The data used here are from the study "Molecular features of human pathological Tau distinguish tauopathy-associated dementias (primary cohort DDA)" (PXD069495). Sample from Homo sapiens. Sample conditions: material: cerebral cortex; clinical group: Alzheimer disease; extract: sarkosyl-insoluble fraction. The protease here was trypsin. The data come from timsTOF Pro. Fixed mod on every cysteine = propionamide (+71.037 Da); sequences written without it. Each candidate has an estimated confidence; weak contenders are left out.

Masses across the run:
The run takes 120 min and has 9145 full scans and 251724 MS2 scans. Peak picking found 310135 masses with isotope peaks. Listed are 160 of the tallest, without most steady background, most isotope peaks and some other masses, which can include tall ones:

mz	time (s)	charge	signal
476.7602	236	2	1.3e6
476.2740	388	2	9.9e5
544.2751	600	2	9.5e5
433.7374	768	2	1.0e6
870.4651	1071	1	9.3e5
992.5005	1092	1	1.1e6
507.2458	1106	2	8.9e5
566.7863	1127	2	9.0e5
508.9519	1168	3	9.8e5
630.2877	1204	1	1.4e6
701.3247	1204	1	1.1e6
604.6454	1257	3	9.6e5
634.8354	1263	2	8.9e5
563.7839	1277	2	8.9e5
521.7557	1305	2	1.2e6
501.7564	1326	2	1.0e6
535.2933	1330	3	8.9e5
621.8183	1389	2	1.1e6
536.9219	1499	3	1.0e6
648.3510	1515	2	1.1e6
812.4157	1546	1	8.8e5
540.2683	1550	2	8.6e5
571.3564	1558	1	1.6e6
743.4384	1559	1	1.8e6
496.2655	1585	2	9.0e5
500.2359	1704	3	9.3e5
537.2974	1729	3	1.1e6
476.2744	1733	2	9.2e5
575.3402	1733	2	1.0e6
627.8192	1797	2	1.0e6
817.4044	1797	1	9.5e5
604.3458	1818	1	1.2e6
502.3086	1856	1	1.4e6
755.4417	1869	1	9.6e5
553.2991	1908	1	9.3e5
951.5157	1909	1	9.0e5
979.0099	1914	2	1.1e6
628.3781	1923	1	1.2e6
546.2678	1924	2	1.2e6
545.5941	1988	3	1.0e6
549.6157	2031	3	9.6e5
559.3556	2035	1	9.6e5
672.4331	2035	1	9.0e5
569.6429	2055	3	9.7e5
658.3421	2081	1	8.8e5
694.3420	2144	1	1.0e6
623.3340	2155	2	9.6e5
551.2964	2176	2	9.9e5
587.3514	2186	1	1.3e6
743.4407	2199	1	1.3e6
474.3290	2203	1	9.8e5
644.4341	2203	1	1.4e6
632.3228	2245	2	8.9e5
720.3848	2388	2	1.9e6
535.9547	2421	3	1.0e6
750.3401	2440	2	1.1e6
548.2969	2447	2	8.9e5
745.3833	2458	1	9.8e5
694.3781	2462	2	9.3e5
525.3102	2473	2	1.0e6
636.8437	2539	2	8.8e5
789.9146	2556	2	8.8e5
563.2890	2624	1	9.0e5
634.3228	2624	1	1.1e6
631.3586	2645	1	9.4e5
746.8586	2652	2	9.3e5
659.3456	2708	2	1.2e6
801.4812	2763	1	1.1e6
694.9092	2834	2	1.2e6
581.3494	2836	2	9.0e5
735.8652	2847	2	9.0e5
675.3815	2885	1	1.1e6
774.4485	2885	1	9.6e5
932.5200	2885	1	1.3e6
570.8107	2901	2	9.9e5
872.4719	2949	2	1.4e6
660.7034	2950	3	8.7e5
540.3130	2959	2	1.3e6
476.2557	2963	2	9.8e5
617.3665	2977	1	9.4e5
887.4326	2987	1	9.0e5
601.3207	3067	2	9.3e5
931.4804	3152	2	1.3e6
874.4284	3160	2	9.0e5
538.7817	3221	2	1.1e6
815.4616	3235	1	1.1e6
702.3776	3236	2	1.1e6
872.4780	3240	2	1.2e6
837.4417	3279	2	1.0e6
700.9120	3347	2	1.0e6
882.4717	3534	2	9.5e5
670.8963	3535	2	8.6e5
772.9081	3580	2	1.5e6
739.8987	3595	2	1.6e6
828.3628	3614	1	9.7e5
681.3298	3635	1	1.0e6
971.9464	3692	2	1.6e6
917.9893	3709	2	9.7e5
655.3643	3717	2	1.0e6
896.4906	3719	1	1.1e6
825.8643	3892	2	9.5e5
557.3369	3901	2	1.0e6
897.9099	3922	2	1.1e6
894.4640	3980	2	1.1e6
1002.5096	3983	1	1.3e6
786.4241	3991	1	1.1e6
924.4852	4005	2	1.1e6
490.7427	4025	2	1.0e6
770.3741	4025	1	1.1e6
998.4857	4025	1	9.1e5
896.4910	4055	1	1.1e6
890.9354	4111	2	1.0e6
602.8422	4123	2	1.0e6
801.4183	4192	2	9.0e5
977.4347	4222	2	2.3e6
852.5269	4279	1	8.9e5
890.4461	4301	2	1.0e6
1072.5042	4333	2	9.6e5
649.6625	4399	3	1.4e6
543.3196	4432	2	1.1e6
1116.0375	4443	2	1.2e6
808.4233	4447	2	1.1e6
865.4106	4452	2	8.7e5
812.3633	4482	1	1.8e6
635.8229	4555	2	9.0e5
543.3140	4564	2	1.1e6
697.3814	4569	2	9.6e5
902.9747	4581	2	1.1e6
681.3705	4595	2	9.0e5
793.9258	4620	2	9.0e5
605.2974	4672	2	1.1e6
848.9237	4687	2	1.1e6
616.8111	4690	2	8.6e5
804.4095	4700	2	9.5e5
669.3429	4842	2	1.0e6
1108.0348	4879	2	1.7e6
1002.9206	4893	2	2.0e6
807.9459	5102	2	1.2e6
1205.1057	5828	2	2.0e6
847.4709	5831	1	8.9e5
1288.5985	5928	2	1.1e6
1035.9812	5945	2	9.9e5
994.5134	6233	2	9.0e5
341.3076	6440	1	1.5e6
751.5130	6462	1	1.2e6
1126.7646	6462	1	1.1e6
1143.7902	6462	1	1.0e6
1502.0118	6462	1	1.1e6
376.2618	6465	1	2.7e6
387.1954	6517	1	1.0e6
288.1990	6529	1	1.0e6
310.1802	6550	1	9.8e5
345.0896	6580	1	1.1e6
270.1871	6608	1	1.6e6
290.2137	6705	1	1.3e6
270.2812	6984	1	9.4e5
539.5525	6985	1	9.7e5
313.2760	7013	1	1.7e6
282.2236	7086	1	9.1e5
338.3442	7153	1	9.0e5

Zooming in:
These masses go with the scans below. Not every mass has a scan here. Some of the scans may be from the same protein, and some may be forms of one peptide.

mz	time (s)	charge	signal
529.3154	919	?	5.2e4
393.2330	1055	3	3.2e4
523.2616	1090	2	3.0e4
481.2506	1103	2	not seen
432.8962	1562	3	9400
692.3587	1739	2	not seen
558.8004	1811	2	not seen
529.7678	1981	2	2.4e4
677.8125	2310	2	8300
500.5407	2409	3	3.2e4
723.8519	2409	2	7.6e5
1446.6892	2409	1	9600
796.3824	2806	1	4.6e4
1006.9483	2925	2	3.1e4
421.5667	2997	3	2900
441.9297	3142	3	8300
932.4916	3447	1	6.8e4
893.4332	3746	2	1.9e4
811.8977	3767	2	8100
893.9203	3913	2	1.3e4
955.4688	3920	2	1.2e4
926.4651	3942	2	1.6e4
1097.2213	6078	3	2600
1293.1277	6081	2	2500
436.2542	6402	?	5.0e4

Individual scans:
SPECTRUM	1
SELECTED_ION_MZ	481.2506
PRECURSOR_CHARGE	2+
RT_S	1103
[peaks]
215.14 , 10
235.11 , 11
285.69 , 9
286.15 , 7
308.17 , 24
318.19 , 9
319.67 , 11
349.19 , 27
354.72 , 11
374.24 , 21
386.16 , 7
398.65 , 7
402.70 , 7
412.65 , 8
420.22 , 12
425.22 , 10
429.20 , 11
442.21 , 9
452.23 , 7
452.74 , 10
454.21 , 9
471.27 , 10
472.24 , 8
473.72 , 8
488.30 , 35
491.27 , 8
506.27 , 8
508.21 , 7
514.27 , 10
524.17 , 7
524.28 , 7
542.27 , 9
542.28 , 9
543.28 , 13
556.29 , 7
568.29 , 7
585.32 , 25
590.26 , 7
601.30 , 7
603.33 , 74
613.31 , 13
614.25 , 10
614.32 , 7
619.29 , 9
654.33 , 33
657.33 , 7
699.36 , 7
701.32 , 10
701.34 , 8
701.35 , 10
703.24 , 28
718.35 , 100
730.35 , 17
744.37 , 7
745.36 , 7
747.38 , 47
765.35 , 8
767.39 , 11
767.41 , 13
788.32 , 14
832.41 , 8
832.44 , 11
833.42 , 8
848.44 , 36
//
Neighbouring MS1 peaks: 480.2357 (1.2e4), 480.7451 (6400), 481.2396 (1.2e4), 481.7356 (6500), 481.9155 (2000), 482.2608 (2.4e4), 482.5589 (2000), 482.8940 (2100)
Candidate sequences: unidentified

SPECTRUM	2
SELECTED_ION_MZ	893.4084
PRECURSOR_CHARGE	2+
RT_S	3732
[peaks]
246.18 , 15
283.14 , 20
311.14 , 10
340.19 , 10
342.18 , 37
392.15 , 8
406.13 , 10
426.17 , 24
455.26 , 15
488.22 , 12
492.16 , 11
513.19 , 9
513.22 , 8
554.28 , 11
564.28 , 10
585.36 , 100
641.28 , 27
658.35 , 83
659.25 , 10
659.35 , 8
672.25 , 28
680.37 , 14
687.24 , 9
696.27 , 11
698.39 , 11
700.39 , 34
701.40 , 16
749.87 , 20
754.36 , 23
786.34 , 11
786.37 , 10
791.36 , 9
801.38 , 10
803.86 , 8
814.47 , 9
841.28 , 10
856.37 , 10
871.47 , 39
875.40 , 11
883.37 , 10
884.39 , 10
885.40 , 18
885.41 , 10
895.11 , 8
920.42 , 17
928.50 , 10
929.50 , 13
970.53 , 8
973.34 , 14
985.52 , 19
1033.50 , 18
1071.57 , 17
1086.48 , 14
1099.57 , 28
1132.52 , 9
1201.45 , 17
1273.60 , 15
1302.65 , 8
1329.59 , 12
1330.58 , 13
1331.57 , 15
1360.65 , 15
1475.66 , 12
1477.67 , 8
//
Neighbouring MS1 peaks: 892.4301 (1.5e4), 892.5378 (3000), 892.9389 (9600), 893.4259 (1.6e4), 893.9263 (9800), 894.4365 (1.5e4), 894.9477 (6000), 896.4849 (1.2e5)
Candidate sequences:
1. YFDSCNGDLDPEIVK [99%]
Explained peaks:
246.18  y(2)
283.14  a(2)
311.14  b(2)
340.19  internal-PEI
426.17  b(3)
513.19  b(4)
585.36  y(5)
659.25  a(5)
687.24  b(5)
700.39  y(6)
841.28  b(7)-NH3
884.39  parent-H2O++
928.50  y(8)
973.34  b(8)
985.52  y(9)
1099.57  y(10)
1201.45  b(10)
1273.60  y(11)
1360.65  y(12)
1475.66  y(13)

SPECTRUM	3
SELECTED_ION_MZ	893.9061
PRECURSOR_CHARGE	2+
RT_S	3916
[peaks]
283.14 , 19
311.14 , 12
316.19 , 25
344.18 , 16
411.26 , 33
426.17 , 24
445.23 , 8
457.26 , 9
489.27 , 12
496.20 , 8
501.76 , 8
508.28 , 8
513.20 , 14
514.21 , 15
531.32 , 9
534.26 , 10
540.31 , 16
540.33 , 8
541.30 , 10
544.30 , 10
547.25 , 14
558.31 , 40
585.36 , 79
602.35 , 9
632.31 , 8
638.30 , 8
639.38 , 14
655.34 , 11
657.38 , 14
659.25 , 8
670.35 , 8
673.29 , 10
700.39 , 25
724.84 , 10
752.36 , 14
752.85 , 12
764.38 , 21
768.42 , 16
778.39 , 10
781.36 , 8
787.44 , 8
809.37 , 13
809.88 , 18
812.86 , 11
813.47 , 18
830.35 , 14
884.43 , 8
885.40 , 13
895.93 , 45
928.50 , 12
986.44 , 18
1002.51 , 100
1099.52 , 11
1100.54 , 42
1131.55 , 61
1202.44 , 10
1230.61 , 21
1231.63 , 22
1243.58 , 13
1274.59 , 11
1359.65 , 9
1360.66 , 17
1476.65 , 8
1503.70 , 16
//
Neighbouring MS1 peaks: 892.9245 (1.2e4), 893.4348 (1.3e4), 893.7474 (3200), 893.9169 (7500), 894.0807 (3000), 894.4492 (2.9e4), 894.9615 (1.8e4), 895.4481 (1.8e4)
Compared with scan 2, this peptide measures about 1.00 Da heavier. The peaks in common include that scan's b(2), b(3), b(4), y(5), y(6) and y(8). Moved by the same mass: that scan's b(10) to 1202.44, y(10) to 1100.54, y(11) to 1274.59, y(13) to 1476.65.
Candidate sequences:
1. YFDSCN(+0.98)GDLDPEIVK [95%]
Explained peaks:
283.14  a(2)
311.14  b(2)
426.17  b(3)
513.20  b(4)
585.36  y(5)
700.39  y(6)
813.47  y(7)
885.40  parent-NH3++
928.50  y(8)
1100.54  y(10)
1202.44  b(10)
1274.59  y(11)
1476.65  y(13)

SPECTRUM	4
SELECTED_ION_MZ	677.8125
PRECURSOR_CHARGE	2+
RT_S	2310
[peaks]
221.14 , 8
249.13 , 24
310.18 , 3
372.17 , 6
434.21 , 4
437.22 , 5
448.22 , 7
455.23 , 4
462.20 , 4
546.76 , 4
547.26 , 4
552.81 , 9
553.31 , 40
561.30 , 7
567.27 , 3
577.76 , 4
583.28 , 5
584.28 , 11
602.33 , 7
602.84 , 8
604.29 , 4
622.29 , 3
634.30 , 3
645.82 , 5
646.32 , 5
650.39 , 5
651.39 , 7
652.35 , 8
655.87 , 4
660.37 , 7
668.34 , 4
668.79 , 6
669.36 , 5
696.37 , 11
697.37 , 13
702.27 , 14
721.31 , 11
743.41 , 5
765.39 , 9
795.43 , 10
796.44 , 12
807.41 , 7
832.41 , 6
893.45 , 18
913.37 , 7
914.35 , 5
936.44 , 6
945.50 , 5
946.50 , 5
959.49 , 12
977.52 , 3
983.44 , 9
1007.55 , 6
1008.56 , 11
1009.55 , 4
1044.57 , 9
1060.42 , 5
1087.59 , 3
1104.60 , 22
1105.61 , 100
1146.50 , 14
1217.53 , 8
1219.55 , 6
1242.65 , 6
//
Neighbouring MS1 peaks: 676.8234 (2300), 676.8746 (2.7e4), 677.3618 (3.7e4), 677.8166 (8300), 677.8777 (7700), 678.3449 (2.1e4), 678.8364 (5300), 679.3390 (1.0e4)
Candidate sequences:
1. HAYYVCAWDR [70%]
Explained peaks:
372.17  b(3)
547.26  y(4)
634.30  b(5)
668.79  parent-H2O++
721.31  y(5)
983.44  y(7)
1146.50  y(8)
1217.53  y(9)

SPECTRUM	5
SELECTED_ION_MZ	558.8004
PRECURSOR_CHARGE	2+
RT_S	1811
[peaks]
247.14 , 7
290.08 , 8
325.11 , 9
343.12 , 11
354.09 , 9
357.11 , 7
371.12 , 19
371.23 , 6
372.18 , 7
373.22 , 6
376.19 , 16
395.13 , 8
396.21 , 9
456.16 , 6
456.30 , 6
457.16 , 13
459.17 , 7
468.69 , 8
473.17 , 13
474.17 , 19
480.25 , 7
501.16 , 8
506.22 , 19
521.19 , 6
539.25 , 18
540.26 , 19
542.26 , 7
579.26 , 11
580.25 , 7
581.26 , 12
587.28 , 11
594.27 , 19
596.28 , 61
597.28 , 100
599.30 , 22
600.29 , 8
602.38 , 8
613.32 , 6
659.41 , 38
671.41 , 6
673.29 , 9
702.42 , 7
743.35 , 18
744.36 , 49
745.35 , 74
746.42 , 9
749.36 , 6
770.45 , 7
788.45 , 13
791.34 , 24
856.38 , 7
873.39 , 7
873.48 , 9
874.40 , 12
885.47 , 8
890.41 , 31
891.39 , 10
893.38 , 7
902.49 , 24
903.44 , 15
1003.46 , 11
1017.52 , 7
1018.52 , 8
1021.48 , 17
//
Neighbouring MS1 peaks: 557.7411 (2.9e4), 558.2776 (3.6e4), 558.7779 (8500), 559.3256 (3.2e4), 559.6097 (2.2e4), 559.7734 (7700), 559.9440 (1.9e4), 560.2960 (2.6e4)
Candidate sequences:
1. VDNEGTLQLK [90%]
Explained peaks:
371.23  y(3)-NH3
602.38  y(5)
659.41  y(6)
770.45  y(7)-H2O
788.45  y(7)
885.47  y(8)-NH3
902.49  y(8)
1017.52  y(9)
1018.52  y(9) isotope

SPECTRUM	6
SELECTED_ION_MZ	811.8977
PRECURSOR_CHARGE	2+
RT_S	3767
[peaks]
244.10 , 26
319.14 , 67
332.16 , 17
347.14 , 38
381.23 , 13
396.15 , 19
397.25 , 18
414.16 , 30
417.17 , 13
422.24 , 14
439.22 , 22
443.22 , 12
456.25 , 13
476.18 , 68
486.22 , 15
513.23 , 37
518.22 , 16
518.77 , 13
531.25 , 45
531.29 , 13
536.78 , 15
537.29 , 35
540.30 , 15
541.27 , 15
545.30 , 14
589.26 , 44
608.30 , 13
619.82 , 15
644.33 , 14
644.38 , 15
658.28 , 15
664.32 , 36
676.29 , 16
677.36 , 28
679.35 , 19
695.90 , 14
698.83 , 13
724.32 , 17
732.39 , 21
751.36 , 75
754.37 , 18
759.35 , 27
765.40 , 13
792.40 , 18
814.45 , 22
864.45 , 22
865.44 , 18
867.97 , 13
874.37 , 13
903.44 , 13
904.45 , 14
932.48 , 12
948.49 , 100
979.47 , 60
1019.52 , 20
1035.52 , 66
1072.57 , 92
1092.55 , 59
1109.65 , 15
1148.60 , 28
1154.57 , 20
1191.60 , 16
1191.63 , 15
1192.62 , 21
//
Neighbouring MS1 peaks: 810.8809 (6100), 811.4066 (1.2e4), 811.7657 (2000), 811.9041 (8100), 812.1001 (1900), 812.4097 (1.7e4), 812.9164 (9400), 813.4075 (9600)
Candidate sequences:
1. NESTVLDLSSIDSSR [99%]
Explained peaks:
244.10  b(2)
332.16  y(3)-NH3
414.16  b(4)-H2O
513.23  b(5)-H2O
531.25  b(5)
644.33  b(6)
664.32  y(6)
751.36  y(7)
759.35  b(7)
864.45  y(8)
979.47  y(9)
1092.55  y(10)
1191.63  y(11)
1192.62  y(11) isotope

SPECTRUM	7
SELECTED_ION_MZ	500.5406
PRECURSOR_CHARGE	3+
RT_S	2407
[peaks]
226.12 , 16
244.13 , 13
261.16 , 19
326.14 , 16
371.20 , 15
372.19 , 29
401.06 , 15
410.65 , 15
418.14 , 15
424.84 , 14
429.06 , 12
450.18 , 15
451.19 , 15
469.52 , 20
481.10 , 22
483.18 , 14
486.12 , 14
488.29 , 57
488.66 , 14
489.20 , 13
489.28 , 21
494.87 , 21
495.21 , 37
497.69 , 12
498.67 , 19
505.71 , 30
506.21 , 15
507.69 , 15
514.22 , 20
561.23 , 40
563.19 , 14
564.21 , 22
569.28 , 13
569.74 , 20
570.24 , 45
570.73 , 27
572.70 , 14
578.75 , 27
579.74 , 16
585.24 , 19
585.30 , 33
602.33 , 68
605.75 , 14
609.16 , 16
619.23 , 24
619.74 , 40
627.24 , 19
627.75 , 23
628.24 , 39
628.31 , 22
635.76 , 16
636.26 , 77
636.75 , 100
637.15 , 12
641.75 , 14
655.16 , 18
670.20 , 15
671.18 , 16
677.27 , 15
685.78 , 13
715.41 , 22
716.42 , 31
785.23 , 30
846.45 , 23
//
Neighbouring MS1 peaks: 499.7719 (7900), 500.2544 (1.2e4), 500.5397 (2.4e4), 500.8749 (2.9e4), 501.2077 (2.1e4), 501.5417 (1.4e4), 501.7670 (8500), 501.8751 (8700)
Candidate sequences:
1. EVDEQMLNVQNK, carrying an iron(III) ion in place of three protons (+52.911 Da) at an undetermined site [90%]
Explained peaks:
244.13  y(2)-NH3
261.16  y(2)
326.14  b(3)-H2O
372.19  y(3)-NH3
488.29  y(4)
494.87  parent-NH3+++
495.21  parent-NH3+++ isotope
569.74  y(9)-H2O++
578.75  y(9)++
585.30  y(5)-NH3
602.33  y(5)
627.24  y(10)-H2O++
636.26  y(10)++
636.75  y(10)++ isotope
677.27  y(11)-NH3++
685.78  y(11)++
715.41  y(6)
846.45  y(7)

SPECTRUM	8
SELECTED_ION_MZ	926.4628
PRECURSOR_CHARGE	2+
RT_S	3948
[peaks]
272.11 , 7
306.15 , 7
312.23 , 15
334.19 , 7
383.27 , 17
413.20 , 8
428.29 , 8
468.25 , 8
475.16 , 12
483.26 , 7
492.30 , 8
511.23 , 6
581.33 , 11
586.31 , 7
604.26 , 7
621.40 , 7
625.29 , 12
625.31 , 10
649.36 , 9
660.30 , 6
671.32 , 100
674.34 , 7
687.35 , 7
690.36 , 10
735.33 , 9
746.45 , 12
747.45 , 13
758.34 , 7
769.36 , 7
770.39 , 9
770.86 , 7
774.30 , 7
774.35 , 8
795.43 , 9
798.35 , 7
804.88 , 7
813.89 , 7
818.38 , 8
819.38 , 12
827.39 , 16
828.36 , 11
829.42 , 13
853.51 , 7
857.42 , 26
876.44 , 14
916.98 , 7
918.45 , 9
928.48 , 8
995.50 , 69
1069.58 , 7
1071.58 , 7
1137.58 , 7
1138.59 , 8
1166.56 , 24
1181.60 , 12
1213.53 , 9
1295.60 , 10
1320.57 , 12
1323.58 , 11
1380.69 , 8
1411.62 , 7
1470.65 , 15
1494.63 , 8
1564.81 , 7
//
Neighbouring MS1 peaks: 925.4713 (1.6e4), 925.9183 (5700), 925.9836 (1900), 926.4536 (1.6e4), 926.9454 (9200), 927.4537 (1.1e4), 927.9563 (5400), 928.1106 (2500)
Candidate sequences:
1. VVIACEGNPQVPVHFDG [99%]
Explained peaks:
312.23  b(3)
383.27  b(4)
475.16  internal-CEGN
671.32  y(6)
735.33  y(13)++
770.39  y(7)
770.86  y(14)++
818.38  y(15)-H2O++
827.39  y(15)++
829.42  a(8)
857.42  b(8)
995.50  y(9)
1166.56  y(11)
1181.60  b(11)
1295.60  y(12)

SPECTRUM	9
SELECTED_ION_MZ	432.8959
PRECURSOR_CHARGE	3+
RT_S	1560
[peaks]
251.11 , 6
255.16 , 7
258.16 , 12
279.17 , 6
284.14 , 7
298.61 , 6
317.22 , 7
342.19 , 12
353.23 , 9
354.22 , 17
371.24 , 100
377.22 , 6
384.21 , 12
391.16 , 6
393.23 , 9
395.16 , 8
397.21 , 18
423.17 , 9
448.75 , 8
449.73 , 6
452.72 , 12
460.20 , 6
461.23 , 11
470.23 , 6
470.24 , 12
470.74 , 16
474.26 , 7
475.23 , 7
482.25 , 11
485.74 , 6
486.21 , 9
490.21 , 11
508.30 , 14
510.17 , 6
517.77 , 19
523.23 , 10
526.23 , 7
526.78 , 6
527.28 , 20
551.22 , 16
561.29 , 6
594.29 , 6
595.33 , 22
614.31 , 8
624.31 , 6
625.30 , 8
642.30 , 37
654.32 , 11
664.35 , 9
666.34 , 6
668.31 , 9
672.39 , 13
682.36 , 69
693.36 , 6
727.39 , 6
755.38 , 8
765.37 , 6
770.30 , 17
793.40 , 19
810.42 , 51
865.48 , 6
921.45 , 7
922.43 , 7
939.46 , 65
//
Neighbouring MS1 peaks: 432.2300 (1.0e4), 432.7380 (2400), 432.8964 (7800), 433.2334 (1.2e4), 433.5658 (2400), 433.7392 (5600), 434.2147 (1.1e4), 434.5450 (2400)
Candidate sequences:
1. FPIEQSSHPVR [99%]
Explained peaks:
353.23  y(3)-H2O
354.22  y(3)-NH3
371.24  y(3)
461.23  y(8)-H2O++
470.24  y(8)++
508.30  y(4)
517.77  y(9)-H2O++
526.78  y(9)++
595.33  y(5)
664.35  y(6)-H2O
682.36  y(6)
793.40  y(7)-NH3
810.42  y(7)
921.45  y(8)-H2O
922.43  y(8)-NH3
939.46  y(8)

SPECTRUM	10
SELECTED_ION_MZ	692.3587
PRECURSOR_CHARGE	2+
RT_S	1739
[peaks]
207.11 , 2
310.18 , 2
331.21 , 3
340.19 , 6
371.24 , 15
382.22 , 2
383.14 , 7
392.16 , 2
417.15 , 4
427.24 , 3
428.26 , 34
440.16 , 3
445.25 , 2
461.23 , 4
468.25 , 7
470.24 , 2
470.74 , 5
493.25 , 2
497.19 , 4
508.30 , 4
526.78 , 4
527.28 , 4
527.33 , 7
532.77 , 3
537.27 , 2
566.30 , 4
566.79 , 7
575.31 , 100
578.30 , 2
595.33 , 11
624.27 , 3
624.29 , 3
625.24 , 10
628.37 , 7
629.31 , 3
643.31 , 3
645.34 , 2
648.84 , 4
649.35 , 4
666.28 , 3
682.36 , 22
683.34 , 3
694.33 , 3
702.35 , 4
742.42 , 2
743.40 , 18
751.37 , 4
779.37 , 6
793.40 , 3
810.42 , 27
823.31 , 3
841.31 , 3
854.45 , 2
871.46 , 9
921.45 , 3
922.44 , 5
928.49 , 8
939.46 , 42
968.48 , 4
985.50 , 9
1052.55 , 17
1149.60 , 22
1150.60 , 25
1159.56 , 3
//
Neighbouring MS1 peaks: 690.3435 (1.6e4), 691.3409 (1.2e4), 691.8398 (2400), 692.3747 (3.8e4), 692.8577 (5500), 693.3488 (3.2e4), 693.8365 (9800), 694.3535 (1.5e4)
Relative to scan 9, this peptide measures about 87.04 Da heavier. The peaks in common include that scan's y(3), y(4), y(5), y(6), y(7), y(8), y(8)++ and y(9)++.
Candidate sequences:
1. SFPIEQSSHPVR [99%]
Explained peaks:
207.11  a(2)
340.19  internal-PIE
371.24  y(3)
427.24  b(4)-H2O
445.25  b(4)
461.23  y(8)-H2O++
468.25  internal-PIEQ
470.24  y(8)++
508.30  y(4)
526.78  y(9)++
527.28  y(9)++ isotope
566.30  y(10)-H2O++
566.79  y(10)-NH3++
575.31  y(10)++
578.30  y(5)-NH3
595.33  y(5)
648.84  y(11)++
649.35  y(11)++ isotope
682.36  y(6)
683.34  parent-H2O++
702.35  b(6)
793.40  y(7)-NH3
810.42  y(7)
921.45  y(8)-H2O
922.44  y(8)-NH3
939.46  y(8)
1052.55  y(9)
1149.60  y(10)
1150.60  y(10) isotope

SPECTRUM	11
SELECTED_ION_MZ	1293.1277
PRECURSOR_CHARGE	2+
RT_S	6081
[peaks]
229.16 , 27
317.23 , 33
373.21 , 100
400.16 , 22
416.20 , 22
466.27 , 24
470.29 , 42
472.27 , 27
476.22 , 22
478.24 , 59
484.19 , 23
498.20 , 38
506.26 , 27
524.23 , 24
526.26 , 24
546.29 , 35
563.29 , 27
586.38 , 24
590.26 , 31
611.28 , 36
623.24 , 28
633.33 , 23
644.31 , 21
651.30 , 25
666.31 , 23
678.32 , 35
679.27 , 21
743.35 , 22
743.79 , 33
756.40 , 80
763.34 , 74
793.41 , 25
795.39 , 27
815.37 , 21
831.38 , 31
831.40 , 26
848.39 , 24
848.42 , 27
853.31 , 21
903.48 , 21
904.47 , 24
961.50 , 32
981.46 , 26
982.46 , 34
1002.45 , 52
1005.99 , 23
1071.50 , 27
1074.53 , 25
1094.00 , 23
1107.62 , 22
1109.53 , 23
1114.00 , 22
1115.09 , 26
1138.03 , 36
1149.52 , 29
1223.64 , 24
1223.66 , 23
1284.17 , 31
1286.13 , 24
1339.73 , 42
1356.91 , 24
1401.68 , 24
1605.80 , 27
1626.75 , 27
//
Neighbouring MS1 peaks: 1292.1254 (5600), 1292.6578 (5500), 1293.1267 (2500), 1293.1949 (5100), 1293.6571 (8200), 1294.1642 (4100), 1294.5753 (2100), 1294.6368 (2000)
Candidate sequences:
1. GVSDFAWSLSNDILVSTSLDATMR [60%]
Explained peaks:
478.24  y(4)
763.34  b(7)
981.46  y(9)
1605.80  y(15)-NH3

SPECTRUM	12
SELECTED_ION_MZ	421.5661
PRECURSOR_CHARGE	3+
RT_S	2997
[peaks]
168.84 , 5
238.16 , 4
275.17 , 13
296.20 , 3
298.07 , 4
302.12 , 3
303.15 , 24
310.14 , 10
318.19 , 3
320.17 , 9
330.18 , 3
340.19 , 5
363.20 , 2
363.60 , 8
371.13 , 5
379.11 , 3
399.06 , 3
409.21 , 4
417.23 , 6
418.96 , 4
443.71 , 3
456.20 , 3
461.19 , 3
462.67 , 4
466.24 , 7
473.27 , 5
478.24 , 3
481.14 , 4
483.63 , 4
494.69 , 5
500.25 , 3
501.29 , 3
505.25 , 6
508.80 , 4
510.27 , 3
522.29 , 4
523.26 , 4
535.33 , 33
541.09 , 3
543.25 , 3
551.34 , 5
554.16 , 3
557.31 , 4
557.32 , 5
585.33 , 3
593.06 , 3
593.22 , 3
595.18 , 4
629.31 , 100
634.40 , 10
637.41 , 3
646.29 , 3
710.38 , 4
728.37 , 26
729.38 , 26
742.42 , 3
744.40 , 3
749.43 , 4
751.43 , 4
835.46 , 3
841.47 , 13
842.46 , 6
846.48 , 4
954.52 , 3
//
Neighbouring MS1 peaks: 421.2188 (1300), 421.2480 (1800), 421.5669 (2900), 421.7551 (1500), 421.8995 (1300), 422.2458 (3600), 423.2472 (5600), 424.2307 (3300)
Candidate sequences:
1. YRPPDVLFGAK [99%]
Explained peaks:
275.17  y(3)
303.15  b(2)-NH3
310.14  internal-PPD
320.17  b(2)
409.21  internal-PPDV
417.23  b(3)
466.24  internal-RPPD
522.29  internal-PPDVL
535.33  y(5)
629.31  b(5)
634.40  y(6)
728.37  b(6)
749.43  y(7)
841.47  b(7)
846.48  y(8)

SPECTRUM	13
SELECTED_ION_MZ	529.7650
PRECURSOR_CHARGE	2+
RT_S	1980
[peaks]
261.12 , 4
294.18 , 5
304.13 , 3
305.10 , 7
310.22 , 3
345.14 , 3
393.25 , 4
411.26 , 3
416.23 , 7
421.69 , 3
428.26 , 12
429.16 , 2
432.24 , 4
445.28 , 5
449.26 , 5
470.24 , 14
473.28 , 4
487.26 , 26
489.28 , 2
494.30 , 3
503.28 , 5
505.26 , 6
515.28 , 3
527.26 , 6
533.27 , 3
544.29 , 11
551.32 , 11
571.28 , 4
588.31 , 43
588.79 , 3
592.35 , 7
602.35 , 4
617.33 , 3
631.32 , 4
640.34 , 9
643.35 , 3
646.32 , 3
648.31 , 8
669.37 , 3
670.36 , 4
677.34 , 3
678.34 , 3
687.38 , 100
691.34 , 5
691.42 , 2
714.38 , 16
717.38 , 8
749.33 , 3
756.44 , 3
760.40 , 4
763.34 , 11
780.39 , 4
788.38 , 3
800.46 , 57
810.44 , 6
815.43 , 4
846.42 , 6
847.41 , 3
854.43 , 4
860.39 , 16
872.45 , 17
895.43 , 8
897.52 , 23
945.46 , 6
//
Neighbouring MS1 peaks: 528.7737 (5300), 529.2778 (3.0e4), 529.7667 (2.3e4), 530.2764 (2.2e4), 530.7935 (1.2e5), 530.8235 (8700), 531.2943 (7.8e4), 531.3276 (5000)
Candidate sequences:
1. GEGTYGTVFK [90%]
Explained peaks:
294.18  y(2)
345.14  b(4)
393.25  y(3)
494.30  y(4)
551.32  y(5)
714.38  y(6)
815.43  y(7)
854.43  y(8)-H2O
872.45  y(8)

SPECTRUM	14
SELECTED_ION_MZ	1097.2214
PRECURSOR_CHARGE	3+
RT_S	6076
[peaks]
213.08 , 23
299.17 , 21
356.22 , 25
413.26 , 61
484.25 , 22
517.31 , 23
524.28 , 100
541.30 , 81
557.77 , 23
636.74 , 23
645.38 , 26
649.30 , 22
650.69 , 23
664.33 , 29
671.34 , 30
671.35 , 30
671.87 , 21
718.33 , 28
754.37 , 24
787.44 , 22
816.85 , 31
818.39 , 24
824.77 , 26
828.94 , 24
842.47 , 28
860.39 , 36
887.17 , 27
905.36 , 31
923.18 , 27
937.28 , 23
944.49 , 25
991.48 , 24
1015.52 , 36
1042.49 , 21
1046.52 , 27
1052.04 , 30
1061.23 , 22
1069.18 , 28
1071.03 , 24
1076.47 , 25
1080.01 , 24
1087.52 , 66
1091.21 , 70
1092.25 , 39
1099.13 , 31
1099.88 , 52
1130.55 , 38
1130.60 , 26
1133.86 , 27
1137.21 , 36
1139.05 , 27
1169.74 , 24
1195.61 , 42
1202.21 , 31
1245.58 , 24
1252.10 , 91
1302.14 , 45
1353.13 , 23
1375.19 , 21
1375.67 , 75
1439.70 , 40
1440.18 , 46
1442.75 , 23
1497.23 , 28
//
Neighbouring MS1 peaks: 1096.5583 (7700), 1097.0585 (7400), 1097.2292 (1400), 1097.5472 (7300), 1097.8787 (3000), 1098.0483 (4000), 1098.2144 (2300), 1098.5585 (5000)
Candidate sequences:
1. QGLLEFVDITATNHTN(+0.98)EIQDYLQQLTGAR [20%]
2. QGLLEFVDITATN(+0.98)HTNEIQDYLQQLTGAR [20%]
3. QGLLEFVDITATNHTNEIQDYLQ(+0.98)QLTGAR [10%]
4. QGLLEFVDITATNHTNEIQ(+0.98)DYLQQLTGAR [5%]
The peaks do not settle the modification site.
Explained peaks, assuming the first:
299.17  b(3)
517.31  y(5)
524.28  b(5)-NH3
541.30  b(5)
645.38  y(6)
671.34  b(6)-NH3
787.44  b(7)
1087.52  y(19)++
1091.21  parent-H2O+++
1252.10  y(22)++
1375.19  y(24)++
1439.70  y(25)++

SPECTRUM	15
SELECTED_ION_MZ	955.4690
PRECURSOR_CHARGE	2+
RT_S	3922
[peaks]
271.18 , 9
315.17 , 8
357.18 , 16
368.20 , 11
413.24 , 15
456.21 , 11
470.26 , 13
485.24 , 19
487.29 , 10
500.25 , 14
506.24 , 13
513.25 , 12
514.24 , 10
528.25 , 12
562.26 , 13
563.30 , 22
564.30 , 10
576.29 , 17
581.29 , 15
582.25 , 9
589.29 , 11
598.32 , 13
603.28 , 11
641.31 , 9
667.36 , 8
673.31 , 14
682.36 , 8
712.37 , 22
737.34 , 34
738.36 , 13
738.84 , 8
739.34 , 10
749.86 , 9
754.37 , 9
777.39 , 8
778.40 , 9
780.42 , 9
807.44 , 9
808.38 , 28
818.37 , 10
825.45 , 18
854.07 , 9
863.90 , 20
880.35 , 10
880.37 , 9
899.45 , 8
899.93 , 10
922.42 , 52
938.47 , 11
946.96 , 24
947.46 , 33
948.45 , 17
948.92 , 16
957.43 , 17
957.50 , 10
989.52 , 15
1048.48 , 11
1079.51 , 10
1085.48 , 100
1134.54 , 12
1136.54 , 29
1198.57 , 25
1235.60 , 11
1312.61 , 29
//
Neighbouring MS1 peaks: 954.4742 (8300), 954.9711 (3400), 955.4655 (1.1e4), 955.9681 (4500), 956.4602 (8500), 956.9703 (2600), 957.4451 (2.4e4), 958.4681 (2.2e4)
Candidate sequences:
1. LALDGQNIYNACCTLR [99%]
Explained peaks:
271.18  y(2)-NH3
357.18  internal-ALDG
413.24  b(4)
470.26  b(5)
563.30  y(4)
581.29  b(6)-NH3
598.32  b(6)
712.37  b(7)
737.34  y(5)
807.44  b(8)-H2O
808.38  y(6)
825.45  b(8)
922.42  y(7)
946.96  parent-NH3++
947.46  parent-NH3++ isotope
1085.48  y(8)
1198.57  y(9)
1312.61  y(10)

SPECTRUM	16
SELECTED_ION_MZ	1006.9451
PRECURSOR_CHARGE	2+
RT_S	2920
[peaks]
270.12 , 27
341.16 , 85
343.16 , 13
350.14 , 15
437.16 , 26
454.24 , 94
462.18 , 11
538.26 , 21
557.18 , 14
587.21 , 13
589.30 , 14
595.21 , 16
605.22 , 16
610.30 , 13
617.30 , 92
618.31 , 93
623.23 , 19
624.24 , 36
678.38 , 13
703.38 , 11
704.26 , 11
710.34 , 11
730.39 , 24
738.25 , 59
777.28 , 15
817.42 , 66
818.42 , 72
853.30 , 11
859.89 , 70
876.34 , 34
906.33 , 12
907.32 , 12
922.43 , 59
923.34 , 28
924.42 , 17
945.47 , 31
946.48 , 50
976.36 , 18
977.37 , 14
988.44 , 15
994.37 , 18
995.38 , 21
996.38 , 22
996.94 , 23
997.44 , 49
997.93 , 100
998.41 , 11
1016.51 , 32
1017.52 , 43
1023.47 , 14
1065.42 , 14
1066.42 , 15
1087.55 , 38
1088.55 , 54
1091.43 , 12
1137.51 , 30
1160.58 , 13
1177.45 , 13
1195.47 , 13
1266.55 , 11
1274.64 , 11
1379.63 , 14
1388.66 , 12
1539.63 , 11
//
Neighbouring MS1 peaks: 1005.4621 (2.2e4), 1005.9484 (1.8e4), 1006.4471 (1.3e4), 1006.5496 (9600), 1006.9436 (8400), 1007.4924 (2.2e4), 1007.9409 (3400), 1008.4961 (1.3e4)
Candidate sequences:
1. TADDGCLENTPDTAEFSR [90%]
Explained peaks:
538.26  y(4)
710.34  y(6)
876.34  b(8)
922.43  y(8)
997.93  parent-H2O++
998.41  parent-NH3++
1023.47  y(9)
1091.43  b(10)
1137.51  y(10)
1266.55  y(11)
1379.63  y(12)

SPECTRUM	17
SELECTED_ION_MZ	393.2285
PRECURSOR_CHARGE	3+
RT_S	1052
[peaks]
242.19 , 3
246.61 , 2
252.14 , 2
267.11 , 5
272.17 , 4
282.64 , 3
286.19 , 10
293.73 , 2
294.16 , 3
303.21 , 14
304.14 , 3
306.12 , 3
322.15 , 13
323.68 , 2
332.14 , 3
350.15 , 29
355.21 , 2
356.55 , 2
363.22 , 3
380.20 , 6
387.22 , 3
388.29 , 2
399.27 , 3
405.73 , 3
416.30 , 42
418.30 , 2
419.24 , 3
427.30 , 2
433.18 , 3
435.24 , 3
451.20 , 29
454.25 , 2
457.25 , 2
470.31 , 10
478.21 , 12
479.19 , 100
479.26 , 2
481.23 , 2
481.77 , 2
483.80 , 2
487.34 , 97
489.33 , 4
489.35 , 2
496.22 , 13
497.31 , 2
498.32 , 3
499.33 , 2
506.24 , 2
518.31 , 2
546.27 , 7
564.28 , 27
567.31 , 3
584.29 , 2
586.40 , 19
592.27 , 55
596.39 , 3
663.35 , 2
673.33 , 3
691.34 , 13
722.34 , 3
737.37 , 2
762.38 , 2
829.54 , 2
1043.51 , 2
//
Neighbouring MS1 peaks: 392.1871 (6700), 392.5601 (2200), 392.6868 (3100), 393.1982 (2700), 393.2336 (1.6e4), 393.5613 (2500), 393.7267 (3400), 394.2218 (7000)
Candidate sequences:
1. (-18.01)-ETHEIVALKR [75%]
Explained peaks:
267.11  internal-HE
286.19  y(2)-NH3
303.21  y(2)
322.15  a(3)
332.14  b(3)-H2O
350.15  b(3)
387.22  parent-H2O+++
399.27  y(3)-NH3
416.30  y(3)
451.20  a(4)
470.31  y(4)-NH3
479.19  b(4)
479.26  internal-HEIV
487.34  y(4)
564.28  a(5)
586.40  y(5)
592.27  b(5)
663.35  a(6)
673.33  b(6)-H2O
691.34  b(6)
762.38  b(7)

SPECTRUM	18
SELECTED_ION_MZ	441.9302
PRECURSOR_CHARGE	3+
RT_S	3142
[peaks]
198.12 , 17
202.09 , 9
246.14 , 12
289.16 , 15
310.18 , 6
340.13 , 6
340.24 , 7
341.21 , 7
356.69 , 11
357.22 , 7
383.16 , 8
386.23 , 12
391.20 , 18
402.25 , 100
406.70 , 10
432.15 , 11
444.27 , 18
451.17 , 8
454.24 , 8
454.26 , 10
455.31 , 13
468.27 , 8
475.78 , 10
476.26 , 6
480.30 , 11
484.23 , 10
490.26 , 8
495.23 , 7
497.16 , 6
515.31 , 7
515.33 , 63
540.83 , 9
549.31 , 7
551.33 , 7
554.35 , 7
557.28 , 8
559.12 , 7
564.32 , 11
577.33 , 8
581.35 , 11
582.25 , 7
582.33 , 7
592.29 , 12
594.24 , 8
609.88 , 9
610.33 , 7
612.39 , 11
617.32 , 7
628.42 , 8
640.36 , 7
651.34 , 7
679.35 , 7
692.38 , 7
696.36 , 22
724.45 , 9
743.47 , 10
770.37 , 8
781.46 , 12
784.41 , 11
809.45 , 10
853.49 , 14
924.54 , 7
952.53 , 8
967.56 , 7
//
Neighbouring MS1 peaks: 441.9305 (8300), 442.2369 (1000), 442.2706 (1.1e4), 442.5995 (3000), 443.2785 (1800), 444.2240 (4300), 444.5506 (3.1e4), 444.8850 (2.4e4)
Candidate sequences:
1. DLKPQNLLINR [99%]
Explained peaks:
289.16  y(2)
357.22  b(3)
402.25  y(3)
454.26  b(4)
475.78  y(8)-NH3++
515.33  y(4)
564.32  b(5)-H2O
582.33  b(5)
628.42  y(5)
679.35  b(6)-NH3
696.36  b(6)
781.46  a(7)
809.45  b(7)
853.49  y(7)-NH3
967.56  y(8)

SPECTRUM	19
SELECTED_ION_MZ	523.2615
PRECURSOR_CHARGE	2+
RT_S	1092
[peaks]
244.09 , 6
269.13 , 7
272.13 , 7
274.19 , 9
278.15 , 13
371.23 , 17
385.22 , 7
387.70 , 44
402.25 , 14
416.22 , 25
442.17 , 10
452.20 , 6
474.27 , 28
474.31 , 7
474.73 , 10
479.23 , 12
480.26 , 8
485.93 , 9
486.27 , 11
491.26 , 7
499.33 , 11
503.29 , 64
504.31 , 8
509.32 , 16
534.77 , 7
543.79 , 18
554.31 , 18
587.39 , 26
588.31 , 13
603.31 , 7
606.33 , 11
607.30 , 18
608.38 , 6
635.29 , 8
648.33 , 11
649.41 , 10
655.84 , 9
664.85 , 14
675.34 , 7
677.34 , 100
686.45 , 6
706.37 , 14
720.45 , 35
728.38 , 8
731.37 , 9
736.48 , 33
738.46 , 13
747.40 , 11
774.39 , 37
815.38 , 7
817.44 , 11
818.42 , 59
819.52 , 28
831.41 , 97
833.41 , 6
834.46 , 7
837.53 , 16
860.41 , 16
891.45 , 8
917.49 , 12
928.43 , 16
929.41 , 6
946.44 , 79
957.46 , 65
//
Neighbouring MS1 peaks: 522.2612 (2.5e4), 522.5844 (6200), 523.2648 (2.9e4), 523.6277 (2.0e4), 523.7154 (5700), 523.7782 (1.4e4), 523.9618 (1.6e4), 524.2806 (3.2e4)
Candidate sequences:
1. VDGPCTQVR [99%]
Explained peaks:
272.13  b(3)
274.19  y(2)
385.22  y(3)-NH3
387.70  y(6)++
402.25  y(3)
416.22  y(7)++
486.27  y(4)-NH3
503.29  y(4)
677.34  y(5)
774.39  y(6)
831.41  y(7)
928.43  y(8)-H2O
929.41  y(8)-NH3
946.44  y(8)

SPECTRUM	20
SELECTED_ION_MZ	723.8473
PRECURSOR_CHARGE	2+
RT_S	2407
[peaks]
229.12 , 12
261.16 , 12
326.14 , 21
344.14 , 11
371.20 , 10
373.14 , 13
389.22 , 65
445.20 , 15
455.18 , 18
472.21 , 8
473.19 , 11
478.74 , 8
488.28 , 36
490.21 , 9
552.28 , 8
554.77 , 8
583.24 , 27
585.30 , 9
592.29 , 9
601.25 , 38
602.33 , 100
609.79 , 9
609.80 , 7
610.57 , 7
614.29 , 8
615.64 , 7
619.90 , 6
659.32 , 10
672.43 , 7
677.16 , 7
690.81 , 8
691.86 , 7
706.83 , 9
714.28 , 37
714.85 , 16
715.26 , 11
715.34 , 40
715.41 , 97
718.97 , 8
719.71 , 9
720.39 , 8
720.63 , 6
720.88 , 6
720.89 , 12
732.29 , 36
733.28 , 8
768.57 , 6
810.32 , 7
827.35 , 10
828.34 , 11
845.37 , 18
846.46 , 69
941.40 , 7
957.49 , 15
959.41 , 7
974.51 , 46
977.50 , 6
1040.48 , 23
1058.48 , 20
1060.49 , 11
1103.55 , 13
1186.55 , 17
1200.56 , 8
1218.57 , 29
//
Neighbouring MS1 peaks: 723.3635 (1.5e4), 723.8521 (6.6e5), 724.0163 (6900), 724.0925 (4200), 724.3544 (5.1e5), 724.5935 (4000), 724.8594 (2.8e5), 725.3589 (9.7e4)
Relative to scan 7, this peptide measures about 52.92 Da lighter. Shared peaks include scan 7's y(2), y(4), y(5), y(6) and y(7). Moved by the same mass, divided by the ion's charge: that scan's y(9)++ to 552.28, y(10)++ to 609.79, y(11)++ to 659.32.
Candidate sequences:
1. EVDEQMLNVQNK [99%]
Explained peaks:
229.12  b(2)
261.16  y(2)
326.14  b(3)-H2O
344.14  b(3)
371.20  y(3)-H2O
373.14  internal-DEQ
389.22  y(3)
445.20  a(4)
455.18  b(4)-H2O
472.21  internal-VDEQ
473.19  b(4)
488.28  y(4)
552.28  y(9)++
583.24  b(5)-H2O
585.30  y(5)-NH3
601.25  b(5)
602.33  y(5)
609.79  y(10)++
659.32  y(11)++
714.28  b(6)-H2O
714.85  parent-H2O++
715.26  b(6)-NH3
715.34  parent-NH3++
715.41  y(6)
732.29  b(6)
827.35  b(7)-H2O
828.34  b(7)-NH3
845.37  b(7)
846.46  y(7)
941.40  b(8)-H2O
957.49  y(8)-NH3
959.41  b(8)
974.51  y(8)
1040.48  b(9)-H2O
1058.48  b(9)
1103.55  y(9)
1186.55  b(10)
1200.56  y(10)-H2O
1218.57  y(10)

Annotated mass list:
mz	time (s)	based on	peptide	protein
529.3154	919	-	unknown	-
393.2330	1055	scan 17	(-18.01)-ETHEIVALKR (uncertain)	CDK5, if the peptide is right
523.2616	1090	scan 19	VDGPCTQVR	RPL14
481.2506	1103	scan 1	unknown	-
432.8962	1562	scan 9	FPIEQSSHPVR	WDR13
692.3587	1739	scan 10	SFPIEQSSHPVR	WDR13
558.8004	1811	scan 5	VDNEGTLQLK	WDR13
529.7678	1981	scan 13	GEGTYGTVFK	CDK5
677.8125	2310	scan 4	HAYYVCAWDR (uncertain)	MYADM, if the peptide is right
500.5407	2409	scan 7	EVDEQMLNVQNK + an iron(III) ion in place of three protons (+52.911 Da) (site open)	TUBB4B (or a close relative)
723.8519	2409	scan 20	EVDEQMLNVQNK	TUBB4B (or a close relative)
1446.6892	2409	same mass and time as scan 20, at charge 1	EVDEQMLNVQNK	TUBB4B (or a close relative)
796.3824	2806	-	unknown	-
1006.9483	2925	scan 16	TADDGCLENTPDTAEFSR	SCG5
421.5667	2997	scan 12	YRPPDVLFGAK	CDK5
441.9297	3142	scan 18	DLKPQNLLINR	CDK5
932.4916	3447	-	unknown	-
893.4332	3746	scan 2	YFDSCNGDLDPEIVK	CDK5
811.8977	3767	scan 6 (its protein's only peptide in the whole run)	NESTVLDLSSIDSSR	BTBD8 (rests on one peptide)
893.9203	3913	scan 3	YFDSCN(+0.98)GDLDPEIVK	CDK5
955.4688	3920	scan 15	LALDGQNIYNACCTLR	PTBP2
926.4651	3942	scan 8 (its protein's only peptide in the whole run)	VVIACEGNPQVPVHFDG	RNASE4 (rests on one peptide)
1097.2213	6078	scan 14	QGLLEFVDITATNHTN(+0.98)EIQDYLQQLTGAR (only a guess)	GLRX, if the peptide is right
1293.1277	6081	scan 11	GVSDFAWSLSNDILVSTSLDATMR (uncertain)	WDR13, if the peptide is right
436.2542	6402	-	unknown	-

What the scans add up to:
- Scans 2, 3, 12, 13 and 18: 4 peptides of Cyclin-dependent kinase 5 (CDK5, Q00535). These scans cover residues 11-20, 90-104, 126-136 and 167-177 of its 292 residues. Scan 17 may belong here too.
- Scans 5, 9 and 10: 3 peptides of WD repeat-containing protein 13 (WDR13, Q9H1Z4). These scans cover residues 387-396 and 398-409 of its 485 residues. Scan 11 may belong here too.